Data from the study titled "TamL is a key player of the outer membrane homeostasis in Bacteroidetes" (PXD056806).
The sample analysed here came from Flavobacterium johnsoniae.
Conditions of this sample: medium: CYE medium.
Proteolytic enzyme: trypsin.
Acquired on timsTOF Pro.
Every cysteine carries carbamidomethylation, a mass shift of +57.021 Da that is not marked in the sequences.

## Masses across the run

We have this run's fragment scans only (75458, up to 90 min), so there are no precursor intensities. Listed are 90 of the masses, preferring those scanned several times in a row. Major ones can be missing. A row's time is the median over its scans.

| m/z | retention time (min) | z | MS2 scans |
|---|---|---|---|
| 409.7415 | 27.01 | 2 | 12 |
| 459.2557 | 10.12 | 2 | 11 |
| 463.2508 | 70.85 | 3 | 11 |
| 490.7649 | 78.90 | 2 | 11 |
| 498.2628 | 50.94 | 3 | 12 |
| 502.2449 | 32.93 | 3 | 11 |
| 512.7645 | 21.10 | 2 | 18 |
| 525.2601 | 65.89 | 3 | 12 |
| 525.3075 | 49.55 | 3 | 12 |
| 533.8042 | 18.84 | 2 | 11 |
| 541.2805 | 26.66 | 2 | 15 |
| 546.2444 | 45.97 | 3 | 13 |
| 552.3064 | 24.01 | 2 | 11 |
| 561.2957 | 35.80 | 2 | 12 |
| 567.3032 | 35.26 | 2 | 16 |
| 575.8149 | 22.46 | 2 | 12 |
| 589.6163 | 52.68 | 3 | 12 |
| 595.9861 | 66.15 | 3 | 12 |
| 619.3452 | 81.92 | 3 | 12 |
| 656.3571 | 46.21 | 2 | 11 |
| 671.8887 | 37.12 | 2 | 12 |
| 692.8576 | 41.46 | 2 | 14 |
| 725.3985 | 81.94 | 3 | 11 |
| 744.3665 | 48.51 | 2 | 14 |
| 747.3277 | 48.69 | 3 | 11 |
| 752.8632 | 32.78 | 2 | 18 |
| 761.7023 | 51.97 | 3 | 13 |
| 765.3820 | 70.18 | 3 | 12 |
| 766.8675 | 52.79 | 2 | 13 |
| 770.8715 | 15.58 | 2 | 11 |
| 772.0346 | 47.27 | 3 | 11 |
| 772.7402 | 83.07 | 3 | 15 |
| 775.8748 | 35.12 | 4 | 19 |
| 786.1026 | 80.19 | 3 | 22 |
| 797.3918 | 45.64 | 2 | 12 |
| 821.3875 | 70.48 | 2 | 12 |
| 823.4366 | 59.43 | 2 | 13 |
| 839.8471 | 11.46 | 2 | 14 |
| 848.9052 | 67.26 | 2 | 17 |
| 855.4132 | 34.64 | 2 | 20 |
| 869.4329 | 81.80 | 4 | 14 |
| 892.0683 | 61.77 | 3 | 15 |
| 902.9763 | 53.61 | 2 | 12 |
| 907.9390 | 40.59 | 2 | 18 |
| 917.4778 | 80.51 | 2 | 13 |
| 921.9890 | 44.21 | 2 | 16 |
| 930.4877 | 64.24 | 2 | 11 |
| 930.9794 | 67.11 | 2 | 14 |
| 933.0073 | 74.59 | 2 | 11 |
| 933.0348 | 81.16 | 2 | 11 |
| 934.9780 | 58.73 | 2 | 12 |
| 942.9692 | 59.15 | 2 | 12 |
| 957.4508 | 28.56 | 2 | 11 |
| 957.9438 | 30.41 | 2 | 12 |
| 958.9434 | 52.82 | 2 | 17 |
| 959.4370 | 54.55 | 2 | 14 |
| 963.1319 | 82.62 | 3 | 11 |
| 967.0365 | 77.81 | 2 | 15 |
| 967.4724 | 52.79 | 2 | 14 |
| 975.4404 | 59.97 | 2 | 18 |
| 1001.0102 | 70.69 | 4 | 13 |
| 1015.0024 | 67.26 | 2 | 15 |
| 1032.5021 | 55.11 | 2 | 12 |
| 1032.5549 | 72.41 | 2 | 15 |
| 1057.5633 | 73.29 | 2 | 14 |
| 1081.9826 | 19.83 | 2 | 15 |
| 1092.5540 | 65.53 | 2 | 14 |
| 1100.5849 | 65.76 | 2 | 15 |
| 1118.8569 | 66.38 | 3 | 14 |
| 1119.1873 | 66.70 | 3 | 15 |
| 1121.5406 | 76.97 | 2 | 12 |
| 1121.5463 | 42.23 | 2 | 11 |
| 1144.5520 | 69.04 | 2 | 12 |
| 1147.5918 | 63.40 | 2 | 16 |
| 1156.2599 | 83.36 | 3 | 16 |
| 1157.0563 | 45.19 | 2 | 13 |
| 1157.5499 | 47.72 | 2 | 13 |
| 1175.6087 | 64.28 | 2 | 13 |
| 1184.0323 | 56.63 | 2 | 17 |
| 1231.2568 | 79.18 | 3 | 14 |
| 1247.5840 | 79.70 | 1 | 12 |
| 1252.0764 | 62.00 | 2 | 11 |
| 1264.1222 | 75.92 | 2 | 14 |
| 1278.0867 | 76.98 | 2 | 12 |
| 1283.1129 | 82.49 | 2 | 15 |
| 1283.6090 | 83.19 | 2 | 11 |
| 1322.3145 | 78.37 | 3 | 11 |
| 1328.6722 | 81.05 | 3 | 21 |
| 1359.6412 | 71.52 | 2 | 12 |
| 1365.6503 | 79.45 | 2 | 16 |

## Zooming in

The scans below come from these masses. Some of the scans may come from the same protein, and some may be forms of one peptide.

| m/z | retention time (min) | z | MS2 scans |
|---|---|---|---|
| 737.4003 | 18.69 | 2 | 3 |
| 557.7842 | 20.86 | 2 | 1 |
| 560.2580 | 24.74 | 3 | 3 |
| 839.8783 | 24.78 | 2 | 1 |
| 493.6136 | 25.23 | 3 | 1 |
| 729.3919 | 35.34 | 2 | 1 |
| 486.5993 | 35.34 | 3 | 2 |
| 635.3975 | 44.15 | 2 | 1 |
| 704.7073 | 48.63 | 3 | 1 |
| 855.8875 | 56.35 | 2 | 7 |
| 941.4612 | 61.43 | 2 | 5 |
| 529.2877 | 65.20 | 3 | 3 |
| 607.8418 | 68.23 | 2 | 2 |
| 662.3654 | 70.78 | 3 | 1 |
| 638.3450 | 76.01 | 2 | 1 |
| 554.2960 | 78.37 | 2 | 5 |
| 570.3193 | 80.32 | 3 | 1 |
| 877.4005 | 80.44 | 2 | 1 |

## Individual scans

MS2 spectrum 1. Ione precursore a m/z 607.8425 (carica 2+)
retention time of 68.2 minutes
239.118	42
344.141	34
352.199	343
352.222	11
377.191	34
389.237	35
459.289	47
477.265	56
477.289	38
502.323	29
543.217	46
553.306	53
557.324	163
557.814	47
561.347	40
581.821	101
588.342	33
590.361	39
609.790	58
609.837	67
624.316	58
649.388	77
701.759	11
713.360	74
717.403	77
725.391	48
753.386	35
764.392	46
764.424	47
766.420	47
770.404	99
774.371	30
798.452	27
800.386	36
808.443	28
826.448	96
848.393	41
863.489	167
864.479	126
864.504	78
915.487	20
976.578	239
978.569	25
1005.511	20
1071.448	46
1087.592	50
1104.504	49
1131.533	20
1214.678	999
Rank 1: THLVDFLLEK, probability 0.99
Source protein: Uncharacterized conserved protein YbbC, DUF1343 family (SAMN05444388_102378, A0A1M5J472)
Ion assignments: 239.118 b2+ | 352.199 b3+ | 389.237 y3+ | 502.323 y4+ | 557.324 y9++ | 649.388 y5+ | 713.360 b6+ | 764.424 y6+ | 798.452 a7+ | 808.443 b7-H2O+ | 826.448 b7+ | 863.489 y7+ | 976.578 y8+ | 1214.678 parent+

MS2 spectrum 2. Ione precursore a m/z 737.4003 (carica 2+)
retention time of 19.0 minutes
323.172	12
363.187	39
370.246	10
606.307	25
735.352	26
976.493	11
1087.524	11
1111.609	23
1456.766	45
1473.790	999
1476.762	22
Rank 1: KLQQQIESGVSEK, probability 0.90
Source protein: Uncharacterized conserved protein YbbC, DUF1343 family (SAMN05444388_102378, A0A1M5J472)
Ion assignments: 363.187 y3+ | 370.246 b3+ | 606.307 y6+ | 735.352 y7+ | 976.493 y9+ | 1087.524 y10-NH3+ | 1111.609 b10+ | 1473.790 parent+

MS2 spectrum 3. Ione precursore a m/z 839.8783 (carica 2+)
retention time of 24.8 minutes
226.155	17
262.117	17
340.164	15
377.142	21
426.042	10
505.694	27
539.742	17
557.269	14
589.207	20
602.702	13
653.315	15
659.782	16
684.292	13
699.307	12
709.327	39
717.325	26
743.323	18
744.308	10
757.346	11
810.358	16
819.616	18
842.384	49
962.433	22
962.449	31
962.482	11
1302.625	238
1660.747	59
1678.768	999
Rank 1: FNDPKDPNHFYER, probability 0.90
Source protein: Peptidase family M28 (SAMN05444388_102191, A0A1M5IP66)
Ion assignments: 262.117 b2+ | 377.142 b3+ | 699.307 b6-H2O+ | 709.327 y11++ | 717.325 b6+ | 744.308 b12-NH3++ | 757.346 y12-H2O++ | 962.449 y7+ | 1302.625 y10+ | 1678.768 parent+

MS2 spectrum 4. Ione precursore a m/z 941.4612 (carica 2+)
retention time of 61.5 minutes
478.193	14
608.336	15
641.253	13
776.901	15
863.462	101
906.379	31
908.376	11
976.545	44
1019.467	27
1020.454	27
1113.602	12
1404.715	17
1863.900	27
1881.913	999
Rank 1: GASDFYQHIPASYLNAK, probability 0.90
Source protein: Peptidase family M28 (SAMN05444388_102191, A0A1M5IP66)
Ion assignments: 478.193 b5+ | 608.336 y5+ | 641.253 b6+ | 863.462 y8+ | 906.379 b8+ | 976.545 y9+ | 1019.467 b9+ | 1113.602 y10+ | 1404.715 y12+ | 1881.913 parent+

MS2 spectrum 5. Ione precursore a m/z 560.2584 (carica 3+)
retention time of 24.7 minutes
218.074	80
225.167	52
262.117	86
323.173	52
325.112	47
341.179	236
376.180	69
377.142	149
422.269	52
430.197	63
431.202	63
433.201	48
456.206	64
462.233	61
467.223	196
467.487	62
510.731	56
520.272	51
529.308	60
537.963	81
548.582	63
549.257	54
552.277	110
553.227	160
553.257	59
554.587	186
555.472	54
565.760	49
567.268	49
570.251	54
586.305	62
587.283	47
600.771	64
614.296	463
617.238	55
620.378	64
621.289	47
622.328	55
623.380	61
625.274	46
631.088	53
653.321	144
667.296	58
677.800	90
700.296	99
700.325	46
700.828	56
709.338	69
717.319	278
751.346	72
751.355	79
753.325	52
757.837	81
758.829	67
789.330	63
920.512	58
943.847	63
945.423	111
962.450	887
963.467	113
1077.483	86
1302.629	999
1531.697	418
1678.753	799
Same neutral mass as scan 3, at another charge and at about the same time. Shared peaks include scan 3's b2+, b3+, b6+, y7+, y10+ and y11++.
Rank 1: FNDPKDPNHFYER, probability 0.99
Source protein: Peptidase family M28 (SAMN05444388_102191, A0A1M5IP66)
Ion assignments: 262.117 b2+ | 376.180 y5++ | 377.142 b3+ | 433.201 y6++ | 456.206 b8-NH3++ | 467.223 y3+ | 552.277 int. PKDPN | 554.587 parent-NH3+++ | 614.296 y4+ | 700.296 b6-NH3+ | 700.325 y11-H2O++ | 700.828 y11-NH3++ | 709.338 y11++ | 717.319 b6+ | 751.355 y5+ | 757.837 y12-NH3++ | 945.423 y7-NH3+ | 962.450 y7+ | 1077.483 y8+ | 1302.629 y10+ | 1531.697 y12+ | 1678.753 parent+

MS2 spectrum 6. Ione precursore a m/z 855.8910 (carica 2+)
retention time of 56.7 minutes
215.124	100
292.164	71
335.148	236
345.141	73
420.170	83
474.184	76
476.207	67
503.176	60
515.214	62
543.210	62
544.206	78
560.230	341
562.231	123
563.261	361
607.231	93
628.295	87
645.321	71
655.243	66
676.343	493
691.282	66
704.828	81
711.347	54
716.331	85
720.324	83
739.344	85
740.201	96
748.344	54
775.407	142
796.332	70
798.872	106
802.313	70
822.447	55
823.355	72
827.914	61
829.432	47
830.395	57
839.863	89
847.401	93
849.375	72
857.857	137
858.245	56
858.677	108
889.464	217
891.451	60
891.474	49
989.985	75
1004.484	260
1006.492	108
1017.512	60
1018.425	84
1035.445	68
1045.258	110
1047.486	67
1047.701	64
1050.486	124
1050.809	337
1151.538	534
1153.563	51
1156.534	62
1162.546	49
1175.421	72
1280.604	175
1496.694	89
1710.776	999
Rank 1: NTSQEFDNVIEVCR, probability 0.99
Source protein: Nucleotide modification associated domain-containing protein (SAMN05444388_10478, A0A1M5M7V0)
Ion assignments: 335.148 y2+ | 345.141 int. SQE | 543.210 b5-NH3+ | 560.230 b5+ | 563.261 y4+ | 676.343 y5+ | 704.828 y11++ | 739.344 y12-H2O++ | 748.344 y12++ | 775.407 y6+ | 798.872 y13++ | 889.464 y7+ | 1004.484 y8+ | 1018.425 b9-NH3+ | 1035.445 b9+ | 1151.538 y9+ | 1280.604 y10+ | 1710.776 parent+

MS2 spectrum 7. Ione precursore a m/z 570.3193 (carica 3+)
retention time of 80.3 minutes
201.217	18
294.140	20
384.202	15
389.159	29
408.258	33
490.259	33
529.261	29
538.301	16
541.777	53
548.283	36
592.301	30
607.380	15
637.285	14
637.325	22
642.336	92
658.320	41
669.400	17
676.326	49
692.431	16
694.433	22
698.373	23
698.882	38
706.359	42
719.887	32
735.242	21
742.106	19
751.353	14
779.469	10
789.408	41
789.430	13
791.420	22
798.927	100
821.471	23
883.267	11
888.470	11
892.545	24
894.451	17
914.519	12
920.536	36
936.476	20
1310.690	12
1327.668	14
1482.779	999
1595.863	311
Rank 1: unidentified

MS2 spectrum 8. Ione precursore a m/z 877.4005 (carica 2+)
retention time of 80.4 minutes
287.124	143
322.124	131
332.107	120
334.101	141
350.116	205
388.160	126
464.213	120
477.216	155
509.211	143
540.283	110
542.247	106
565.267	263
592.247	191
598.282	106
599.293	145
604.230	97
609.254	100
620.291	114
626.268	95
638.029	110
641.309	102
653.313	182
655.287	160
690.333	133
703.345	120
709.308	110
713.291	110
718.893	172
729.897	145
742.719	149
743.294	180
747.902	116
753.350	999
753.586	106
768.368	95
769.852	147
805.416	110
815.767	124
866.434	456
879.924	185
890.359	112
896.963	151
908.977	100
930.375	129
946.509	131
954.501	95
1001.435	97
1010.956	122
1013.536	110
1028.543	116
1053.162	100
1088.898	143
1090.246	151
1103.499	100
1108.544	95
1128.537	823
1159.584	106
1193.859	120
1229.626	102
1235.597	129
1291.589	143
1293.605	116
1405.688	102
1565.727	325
Rank 1: MSMLYDFLTSNEFR, probability 0.99
Source protein: Caldesmon (Fjoh_4622, A5FB05)
Ion assignments: 322.124 a3+ | 332.107 b3-H2O+ | 350.116 b3+ | 565.267 y4+ | 626.268 b5+ | 753.350 y6+ | 768.368 y12++ | 866.434 y7+ | 1001.435 b8+ | 1128.537 y9+ | 1291.589 y10+

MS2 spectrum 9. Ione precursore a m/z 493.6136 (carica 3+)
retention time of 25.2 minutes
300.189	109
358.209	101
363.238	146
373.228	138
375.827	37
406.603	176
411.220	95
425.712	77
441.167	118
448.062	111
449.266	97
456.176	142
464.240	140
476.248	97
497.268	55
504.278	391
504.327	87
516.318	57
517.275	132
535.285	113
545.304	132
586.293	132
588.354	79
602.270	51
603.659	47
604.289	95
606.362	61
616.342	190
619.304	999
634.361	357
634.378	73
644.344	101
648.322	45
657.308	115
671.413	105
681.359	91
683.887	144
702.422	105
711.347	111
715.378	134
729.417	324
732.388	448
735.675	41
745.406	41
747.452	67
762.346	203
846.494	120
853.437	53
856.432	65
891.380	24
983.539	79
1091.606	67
Rank 1: no reliable match

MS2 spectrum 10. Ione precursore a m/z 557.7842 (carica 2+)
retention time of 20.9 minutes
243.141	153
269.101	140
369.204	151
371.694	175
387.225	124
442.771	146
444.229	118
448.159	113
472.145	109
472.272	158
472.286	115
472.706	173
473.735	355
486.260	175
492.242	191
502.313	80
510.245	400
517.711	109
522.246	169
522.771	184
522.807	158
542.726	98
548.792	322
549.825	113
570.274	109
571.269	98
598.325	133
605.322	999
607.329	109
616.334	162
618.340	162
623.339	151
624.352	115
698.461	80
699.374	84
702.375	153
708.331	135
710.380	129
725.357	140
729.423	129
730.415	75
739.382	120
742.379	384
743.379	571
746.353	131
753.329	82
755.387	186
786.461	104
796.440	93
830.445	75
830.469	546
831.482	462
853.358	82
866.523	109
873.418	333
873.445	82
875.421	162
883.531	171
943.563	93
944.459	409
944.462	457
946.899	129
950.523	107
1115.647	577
Rank 1: AVAMHLSTER, probability 0.99
Source protein: Transcriptional regulator, AraC family (Fjoh_3893, A5FD07)
Ion assignments: 371.694 y6++ | 492.242 y4+ | 510.245 b5+ | 605.322 y5+ | 623.339 b6+ | 725.357 y6-NH3+ | 742.379 y6+ | 873.418 y7+ | 944.462 y8+

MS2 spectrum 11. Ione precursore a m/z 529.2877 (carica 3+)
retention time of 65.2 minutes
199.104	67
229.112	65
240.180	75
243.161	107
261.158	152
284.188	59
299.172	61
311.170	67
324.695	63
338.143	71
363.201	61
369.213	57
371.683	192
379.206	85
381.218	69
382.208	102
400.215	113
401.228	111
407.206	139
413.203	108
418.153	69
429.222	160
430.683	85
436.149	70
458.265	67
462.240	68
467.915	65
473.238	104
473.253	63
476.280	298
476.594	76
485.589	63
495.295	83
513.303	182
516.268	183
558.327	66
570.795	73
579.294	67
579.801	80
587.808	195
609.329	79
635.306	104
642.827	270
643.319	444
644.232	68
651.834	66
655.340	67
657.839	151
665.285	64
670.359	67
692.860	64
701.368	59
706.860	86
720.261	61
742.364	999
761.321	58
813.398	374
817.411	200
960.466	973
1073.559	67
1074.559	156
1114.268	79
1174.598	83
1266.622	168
Rank 1: IAVQTIFAPEHGFR, probability 0.95
Source protein: Uncharacterized conserved protein YbbC, DUF1343 family (SAMN05444388_102378, A0A1M5J472)
Ion assignments: 261.158 int. IF | 299.172 int. AVQ | 371.683 y6++ | 379.206 y3+ | 407.206 y7++ | 467.915 y12+++ | 495.295 b5-H2O+ | 513.303 b5+ | 516.268 y4+ | 579.294 y10-NH3++ | 579.801 y10-NH3++ 13C | 587.808 y10++ | 642.827 y11-H2O++ | 643.319 y11-NH3++ | 651.834 y11++ | 692.860 y12-NH3++ | 701.368 y12++ | 742.364 y6+ | 813.398 y7+ | 960.466 y8+ | 1073.559 y9+ | 1174.598 y10+

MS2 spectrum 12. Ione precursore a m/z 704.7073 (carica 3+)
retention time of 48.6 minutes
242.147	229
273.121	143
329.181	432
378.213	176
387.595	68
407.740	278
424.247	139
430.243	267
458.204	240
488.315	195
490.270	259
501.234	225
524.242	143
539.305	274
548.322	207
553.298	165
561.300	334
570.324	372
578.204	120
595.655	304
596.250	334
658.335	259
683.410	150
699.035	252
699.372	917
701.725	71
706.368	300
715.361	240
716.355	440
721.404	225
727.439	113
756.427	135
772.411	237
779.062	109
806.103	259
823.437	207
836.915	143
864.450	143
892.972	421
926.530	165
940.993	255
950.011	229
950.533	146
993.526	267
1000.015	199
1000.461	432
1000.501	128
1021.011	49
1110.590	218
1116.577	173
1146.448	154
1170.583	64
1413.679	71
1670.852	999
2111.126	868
Rank 1: QSLIQINQAVQAQENKGDK, probability 0.90
Source protein: Caldesmon (Fjoh_4622, A5FB05)
Ion assignments: 329.181 b3+ | 553.298 b5-NH3+ | 561.300 y5+ | 570.324 b5+ | 658.335 y12++ | 683.410 b6+ | 699.035 parent-NH3+++ | 715.361 y13++ | 1000.461 y9-NH3+ | 1116.577 y10+ | 1170.583 y11-NH3+ | 1670.852 y15+

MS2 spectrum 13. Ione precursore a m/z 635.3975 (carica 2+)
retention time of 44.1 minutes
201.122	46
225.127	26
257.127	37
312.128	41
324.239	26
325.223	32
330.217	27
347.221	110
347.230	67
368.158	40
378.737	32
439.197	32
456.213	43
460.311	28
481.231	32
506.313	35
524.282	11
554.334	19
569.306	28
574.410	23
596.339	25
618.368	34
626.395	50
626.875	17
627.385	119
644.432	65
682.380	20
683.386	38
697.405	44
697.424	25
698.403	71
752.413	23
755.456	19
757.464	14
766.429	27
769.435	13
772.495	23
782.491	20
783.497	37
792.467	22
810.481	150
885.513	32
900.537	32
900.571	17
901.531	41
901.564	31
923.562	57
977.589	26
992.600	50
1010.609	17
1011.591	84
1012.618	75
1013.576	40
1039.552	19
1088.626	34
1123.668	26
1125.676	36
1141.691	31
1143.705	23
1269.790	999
Rank 1: KIQQQALLSLK, probability 0.99
Source protein: SnoaL-like domain-containing protein (SAMN05444388_11556, A0A1M5UZJ3)
Ion assignments: 347.230 y3+ | 460.311 y4+ | 626.395 parent-H2O++ | 626.875 parent-NH3++ | 644.432 y6+ | 697.405 b6+ | 755.456 y7-NH3+ | 772.495 y7+ | 782.491 a7+ | 792.467 b7-H2O+ | 810.481 b7+ | 900.537 y8+ | 923.562 b8+ | 992.600 b9-H2O+ | 1010.609 b9+ | 1011.591 y9-NH3+ | 1123.668 b10+ | 1141.691 y10+ | 1269.790 parent+

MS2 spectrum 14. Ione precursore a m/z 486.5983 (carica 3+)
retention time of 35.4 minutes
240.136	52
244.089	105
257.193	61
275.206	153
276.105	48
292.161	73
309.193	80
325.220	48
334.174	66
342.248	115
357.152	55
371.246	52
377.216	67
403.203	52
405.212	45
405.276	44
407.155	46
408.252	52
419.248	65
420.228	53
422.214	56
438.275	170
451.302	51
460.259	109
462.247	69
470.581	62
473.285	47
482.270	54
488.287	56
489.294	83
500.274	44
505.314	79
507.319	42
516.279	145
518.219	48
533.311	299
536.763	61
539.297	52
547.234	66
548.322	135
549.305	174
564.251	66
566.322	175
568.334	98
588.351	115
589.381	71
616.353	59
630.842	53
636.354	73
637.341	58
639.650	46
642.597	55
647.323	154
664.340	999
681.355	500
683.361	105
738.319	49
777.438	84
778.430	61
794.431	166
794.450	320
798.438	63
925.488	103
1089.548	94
Rank 1: KAGLYMIDQYKK, probability 0.98
Source protein: Peptidase family M28 (SAMN05444388_102191, A0A1M5IP66)
Ion assignments: 240.136 b3-NH3+ | 275.206 y2+ | 405.212 int. AGLY | 407.155 int. DQY | 420.228 int. QYK | 438.275 y3+ | 505.314 a5+ | 516.279 b5-NH3+ | 533.311 b5+ | 548.322 y4-H2O+ | 549.305 y4-NH3+ | 566.322 y4+ | 636.354 a6+ | 647.323 b6-NH3+ | 664.340 b6+ | 681.355 y5+ | 777.438 b7+ | 794.450 y6+ | 925.488 y7+

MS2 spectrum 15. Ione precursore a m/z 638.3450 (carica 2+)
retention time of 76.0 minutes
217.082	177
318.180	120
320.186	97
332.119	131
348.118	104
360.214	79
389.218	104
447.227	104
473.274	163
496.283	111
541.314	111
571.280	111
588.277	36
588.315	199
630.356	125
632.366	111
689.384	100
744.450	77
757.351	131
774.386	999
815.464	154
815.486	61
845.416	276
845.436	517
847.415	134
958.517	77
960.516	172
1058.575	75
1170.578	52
Rank 1: AFVLAWDLANR, probability 0.99
Source protein: Peptidase family M28 (SAMN05444388_102191, A0A1M5IP66)
Ion assignments: 318.180 b3+ | 473.274 y4+ | 571.280 y5-NH3+ | 588.315 y5+ | 757.351 y6-NH3+ | 774.386 y6+ | 845.436 y7+ | 958.517 y8+

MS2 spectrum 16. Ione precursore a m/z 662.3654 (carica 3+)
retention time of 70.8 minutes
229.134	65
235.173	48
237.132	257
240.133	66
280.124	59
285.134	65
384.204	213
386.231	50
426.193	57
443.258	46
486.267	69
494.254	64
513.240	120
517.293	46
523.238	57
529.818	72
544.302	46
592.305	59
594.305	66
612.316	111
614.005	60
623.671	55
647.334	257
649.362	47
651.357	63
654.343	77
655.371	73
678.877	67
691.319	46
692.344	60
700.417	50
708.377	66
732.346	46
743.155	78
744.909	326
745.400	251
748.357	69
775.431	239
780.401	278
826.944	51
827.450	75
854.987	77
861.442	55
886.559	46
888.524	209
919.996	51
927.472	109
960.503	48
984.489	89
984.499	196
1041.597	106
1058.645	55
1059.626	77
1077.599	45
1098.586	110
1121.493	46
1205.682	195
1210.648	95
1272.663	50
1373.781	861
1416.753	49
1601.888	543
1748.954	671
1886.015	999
Rank 1: VHFIDPAFGLLKGEQVSK, probability 0.99
Source protein: SnoaL-like domain-containing protein (SAMN05444388_11556, A0A1M5UZJ3)
Ion assignments: 237.132 b2+ | 285.134 int. HF | 384.204 b3+ | 443.258 y4-H2O+ | 529.818 y10++ | 594.305 b5-H2O+ | 612.316 b5+ | 647.334 y6+ | 678.877 y13-NH3++ | 744.909 y14++ | 775.431 y7+ | 780.401 b7+ | 826.944 b15++ | 827.450 b15++ 13C | 888.524 y8+ | 919.996 b17++ | 927.472 b8+ | 984.489 b9+ | 1041.597 y10-NH3+ | 1205.682 y11+ | 1210.648 b11+ | 1373.781 y13+ | 1601.888 y15+ | 1748.954 y16+ | 1886.015 y17+

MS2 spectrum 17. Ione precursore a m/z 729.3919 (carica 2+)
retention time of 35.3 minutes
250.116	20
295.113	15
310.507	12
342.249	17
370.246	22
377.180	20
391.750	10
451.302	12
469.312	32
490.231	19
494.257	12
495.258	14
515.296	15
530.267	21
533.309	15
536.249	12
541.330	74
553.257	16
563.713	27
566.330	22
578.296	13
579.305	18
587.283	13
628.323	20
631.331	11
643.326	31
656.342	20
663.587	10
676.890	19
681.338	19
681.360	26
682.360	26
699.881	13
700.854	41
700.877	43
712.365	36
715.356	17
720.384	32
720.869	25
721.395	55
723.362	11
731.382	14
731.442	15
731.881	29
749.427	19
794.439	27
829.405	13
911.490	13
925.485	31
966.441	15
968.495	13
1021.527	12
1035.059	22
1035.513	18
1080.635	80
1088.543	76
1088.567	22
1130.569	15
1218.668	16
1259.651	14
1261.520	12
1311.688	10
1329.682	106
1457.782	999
The same neutral mass as scan 14, at another charge and at about the same time. Recurring here: scan 14's b5+, y4+, y5+, y6+ and y7+.
Rank 1: KAGLYMIDQYKK, probability 0.99
Source protein: Peptidase family M28 (SAMN05444388_102191, A0A1M5IP66)
Ion assignments: 342.249 a4+ | 370.246 b4+ | 515.296 b5-H2O+ | 533.309 b5+ | 566.330 y4+ | 656.342 b11++ | 681.360 y5+ | 720.384 parent-H2O++ | 720.869 parent-NH3++ | 794.439 y6+ | 925.485 y7+ | 1088.543 y8+ | 1311.688 b11+ | 1329.682 y11+ | 1457.782 parent+

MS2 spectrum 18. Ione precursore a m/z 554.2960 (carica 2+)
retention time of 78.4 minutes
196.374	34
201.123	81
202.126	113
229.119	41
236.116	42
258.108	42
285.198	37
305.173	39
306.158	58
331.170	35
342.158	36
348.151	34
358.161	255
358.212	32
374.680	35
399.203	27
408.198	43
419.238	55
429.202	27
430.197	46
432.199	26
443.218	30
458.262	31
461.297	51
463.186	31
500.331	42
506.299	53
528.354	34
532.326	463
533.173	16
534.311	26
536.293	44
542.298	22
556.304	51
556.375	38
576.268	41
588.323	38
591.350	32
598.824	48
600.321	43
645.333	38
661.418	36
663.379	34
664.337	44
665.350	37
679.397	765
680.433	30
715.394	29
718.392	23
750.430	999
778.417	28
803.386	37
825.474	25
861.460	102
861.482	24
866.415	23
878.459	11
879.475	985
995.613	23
Rank 1: DLEAFLIMR, probability 0.99
Source protein: Uncharacterized conserved protein YbbC, DUF1343 family (SAMN05444388_102378, A0A1M5J472)
Ion assignments: 201.123 a2+ | 229.119 b2+ | 306.158 y2+ | 358.161 b3+ | 419.238 y3+ | 429.202 b4+ | 532.326 y4+ | 576.268 b5+ | 679.397 y5+ | 750.430 y6+ | 861.460 y7-H2O+ | 879.475 y7+

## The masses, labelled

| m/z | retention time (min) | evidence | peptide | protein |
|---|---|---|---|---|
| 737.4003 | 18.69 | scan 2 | KLQQQIESGVSEK | Uncharacterized conserved protein YbbC, DUF1343 family (A0A1M5J472) |
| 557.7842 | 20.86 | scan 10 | AVAMHLSTER | Transcriptional regulator, AraC family (A5FD07) |
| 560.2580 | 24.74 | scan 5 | FNDPKDPNHFYER | Peptidase family M28 (A0A1M5IP66) |
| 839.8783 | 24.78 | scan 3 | FNDPKDPNHFYER | Peptidase family M28 (A0A1M5IP66) |
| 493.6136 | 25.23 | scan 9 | unlabelled | - |
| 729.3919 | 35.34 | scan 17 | KAGLYMIDQYKK | Peptidase family M28 (A0A1M5IP66) |
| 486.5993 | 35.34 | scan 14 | KAGLYMIDQYKK | Peptidase family M28 (A0A1M5IP66) |
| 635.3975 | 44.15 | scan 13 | KIQQQALLSLK | SnoaL-like domain-containing protein (A0A1M5UZJ3) |
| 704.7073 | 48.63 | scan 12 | QSLIQINQAVQAQENKGDK | Caldesmon (A5FB05) |
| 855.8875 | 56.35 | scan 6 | NTSQEFDNVIEVCR | Nucleotide modification associated domain-containing protein (A0A1M5M7V0) |
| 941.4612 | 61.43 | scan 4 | GASDFYQHIPASYLNAK | Peptidase family M28 (A0A1M5IP66) |
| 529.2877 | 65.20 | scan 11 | IAVQTIFAPEHGFR | Uncharacterized conserved protein YbbC, DUF1343 family (A0A1M5J472) |
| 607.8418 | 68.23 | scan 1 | THLVDFLLEK | Uncharacterized conserved protein YbbC, DUF1343 family (A0A1M5J472) |
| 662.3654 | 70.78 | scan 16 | VHFIDPAFGLLKGEQVSK | SnoaL-like domain-containing protein (A0A1M5UZJ3) |
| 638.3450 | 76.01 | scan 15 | AFVLAWDLANR | Peptidase family M28 (A0A1M5IP66) |
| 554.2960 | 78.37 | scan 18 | DLEAFLIMR | Uncharacterized conserved protein YbbC, DUF1343 family (A0A1M5J472) |
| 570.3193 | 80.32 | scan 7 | unlabelled | - |
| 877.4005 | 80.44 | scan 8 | MSMLYDFLTSNEFR | Caldesmon (A5FB05) |

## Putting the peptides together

- Scans 1, 2, 11 and 18: 4 peptides of Uncharacterized conserved protein YbbC, DUF1343 family (SAMN05444388_102378, A0A1M5J472). These scans cover residues 74-83, 85-98, 364-376 and 385-393 of its 399 residues.
- Scans 3, 4, 5, 14, 15 and 17: 4 peptides of Peptidase family M28 (SAMN05444388_102191, A0A1M5IP66). These scans cover residues 67-78, 86-102, 262-274 and 320-330 of its 341 residues.
- Scans 8 and 12: 2 peptides of Caldesmon (Fjoh_4622, A5FB05). These scans cover residues 314-346 of its 427 residues.
- Scans 13 and 16: 2 peptides of SnoaL-like domain-containing protein (SAMN05444388_11556, A0A1M5UZJ3). These scans cover residues 31-48 and 140-150 of its 156 residues.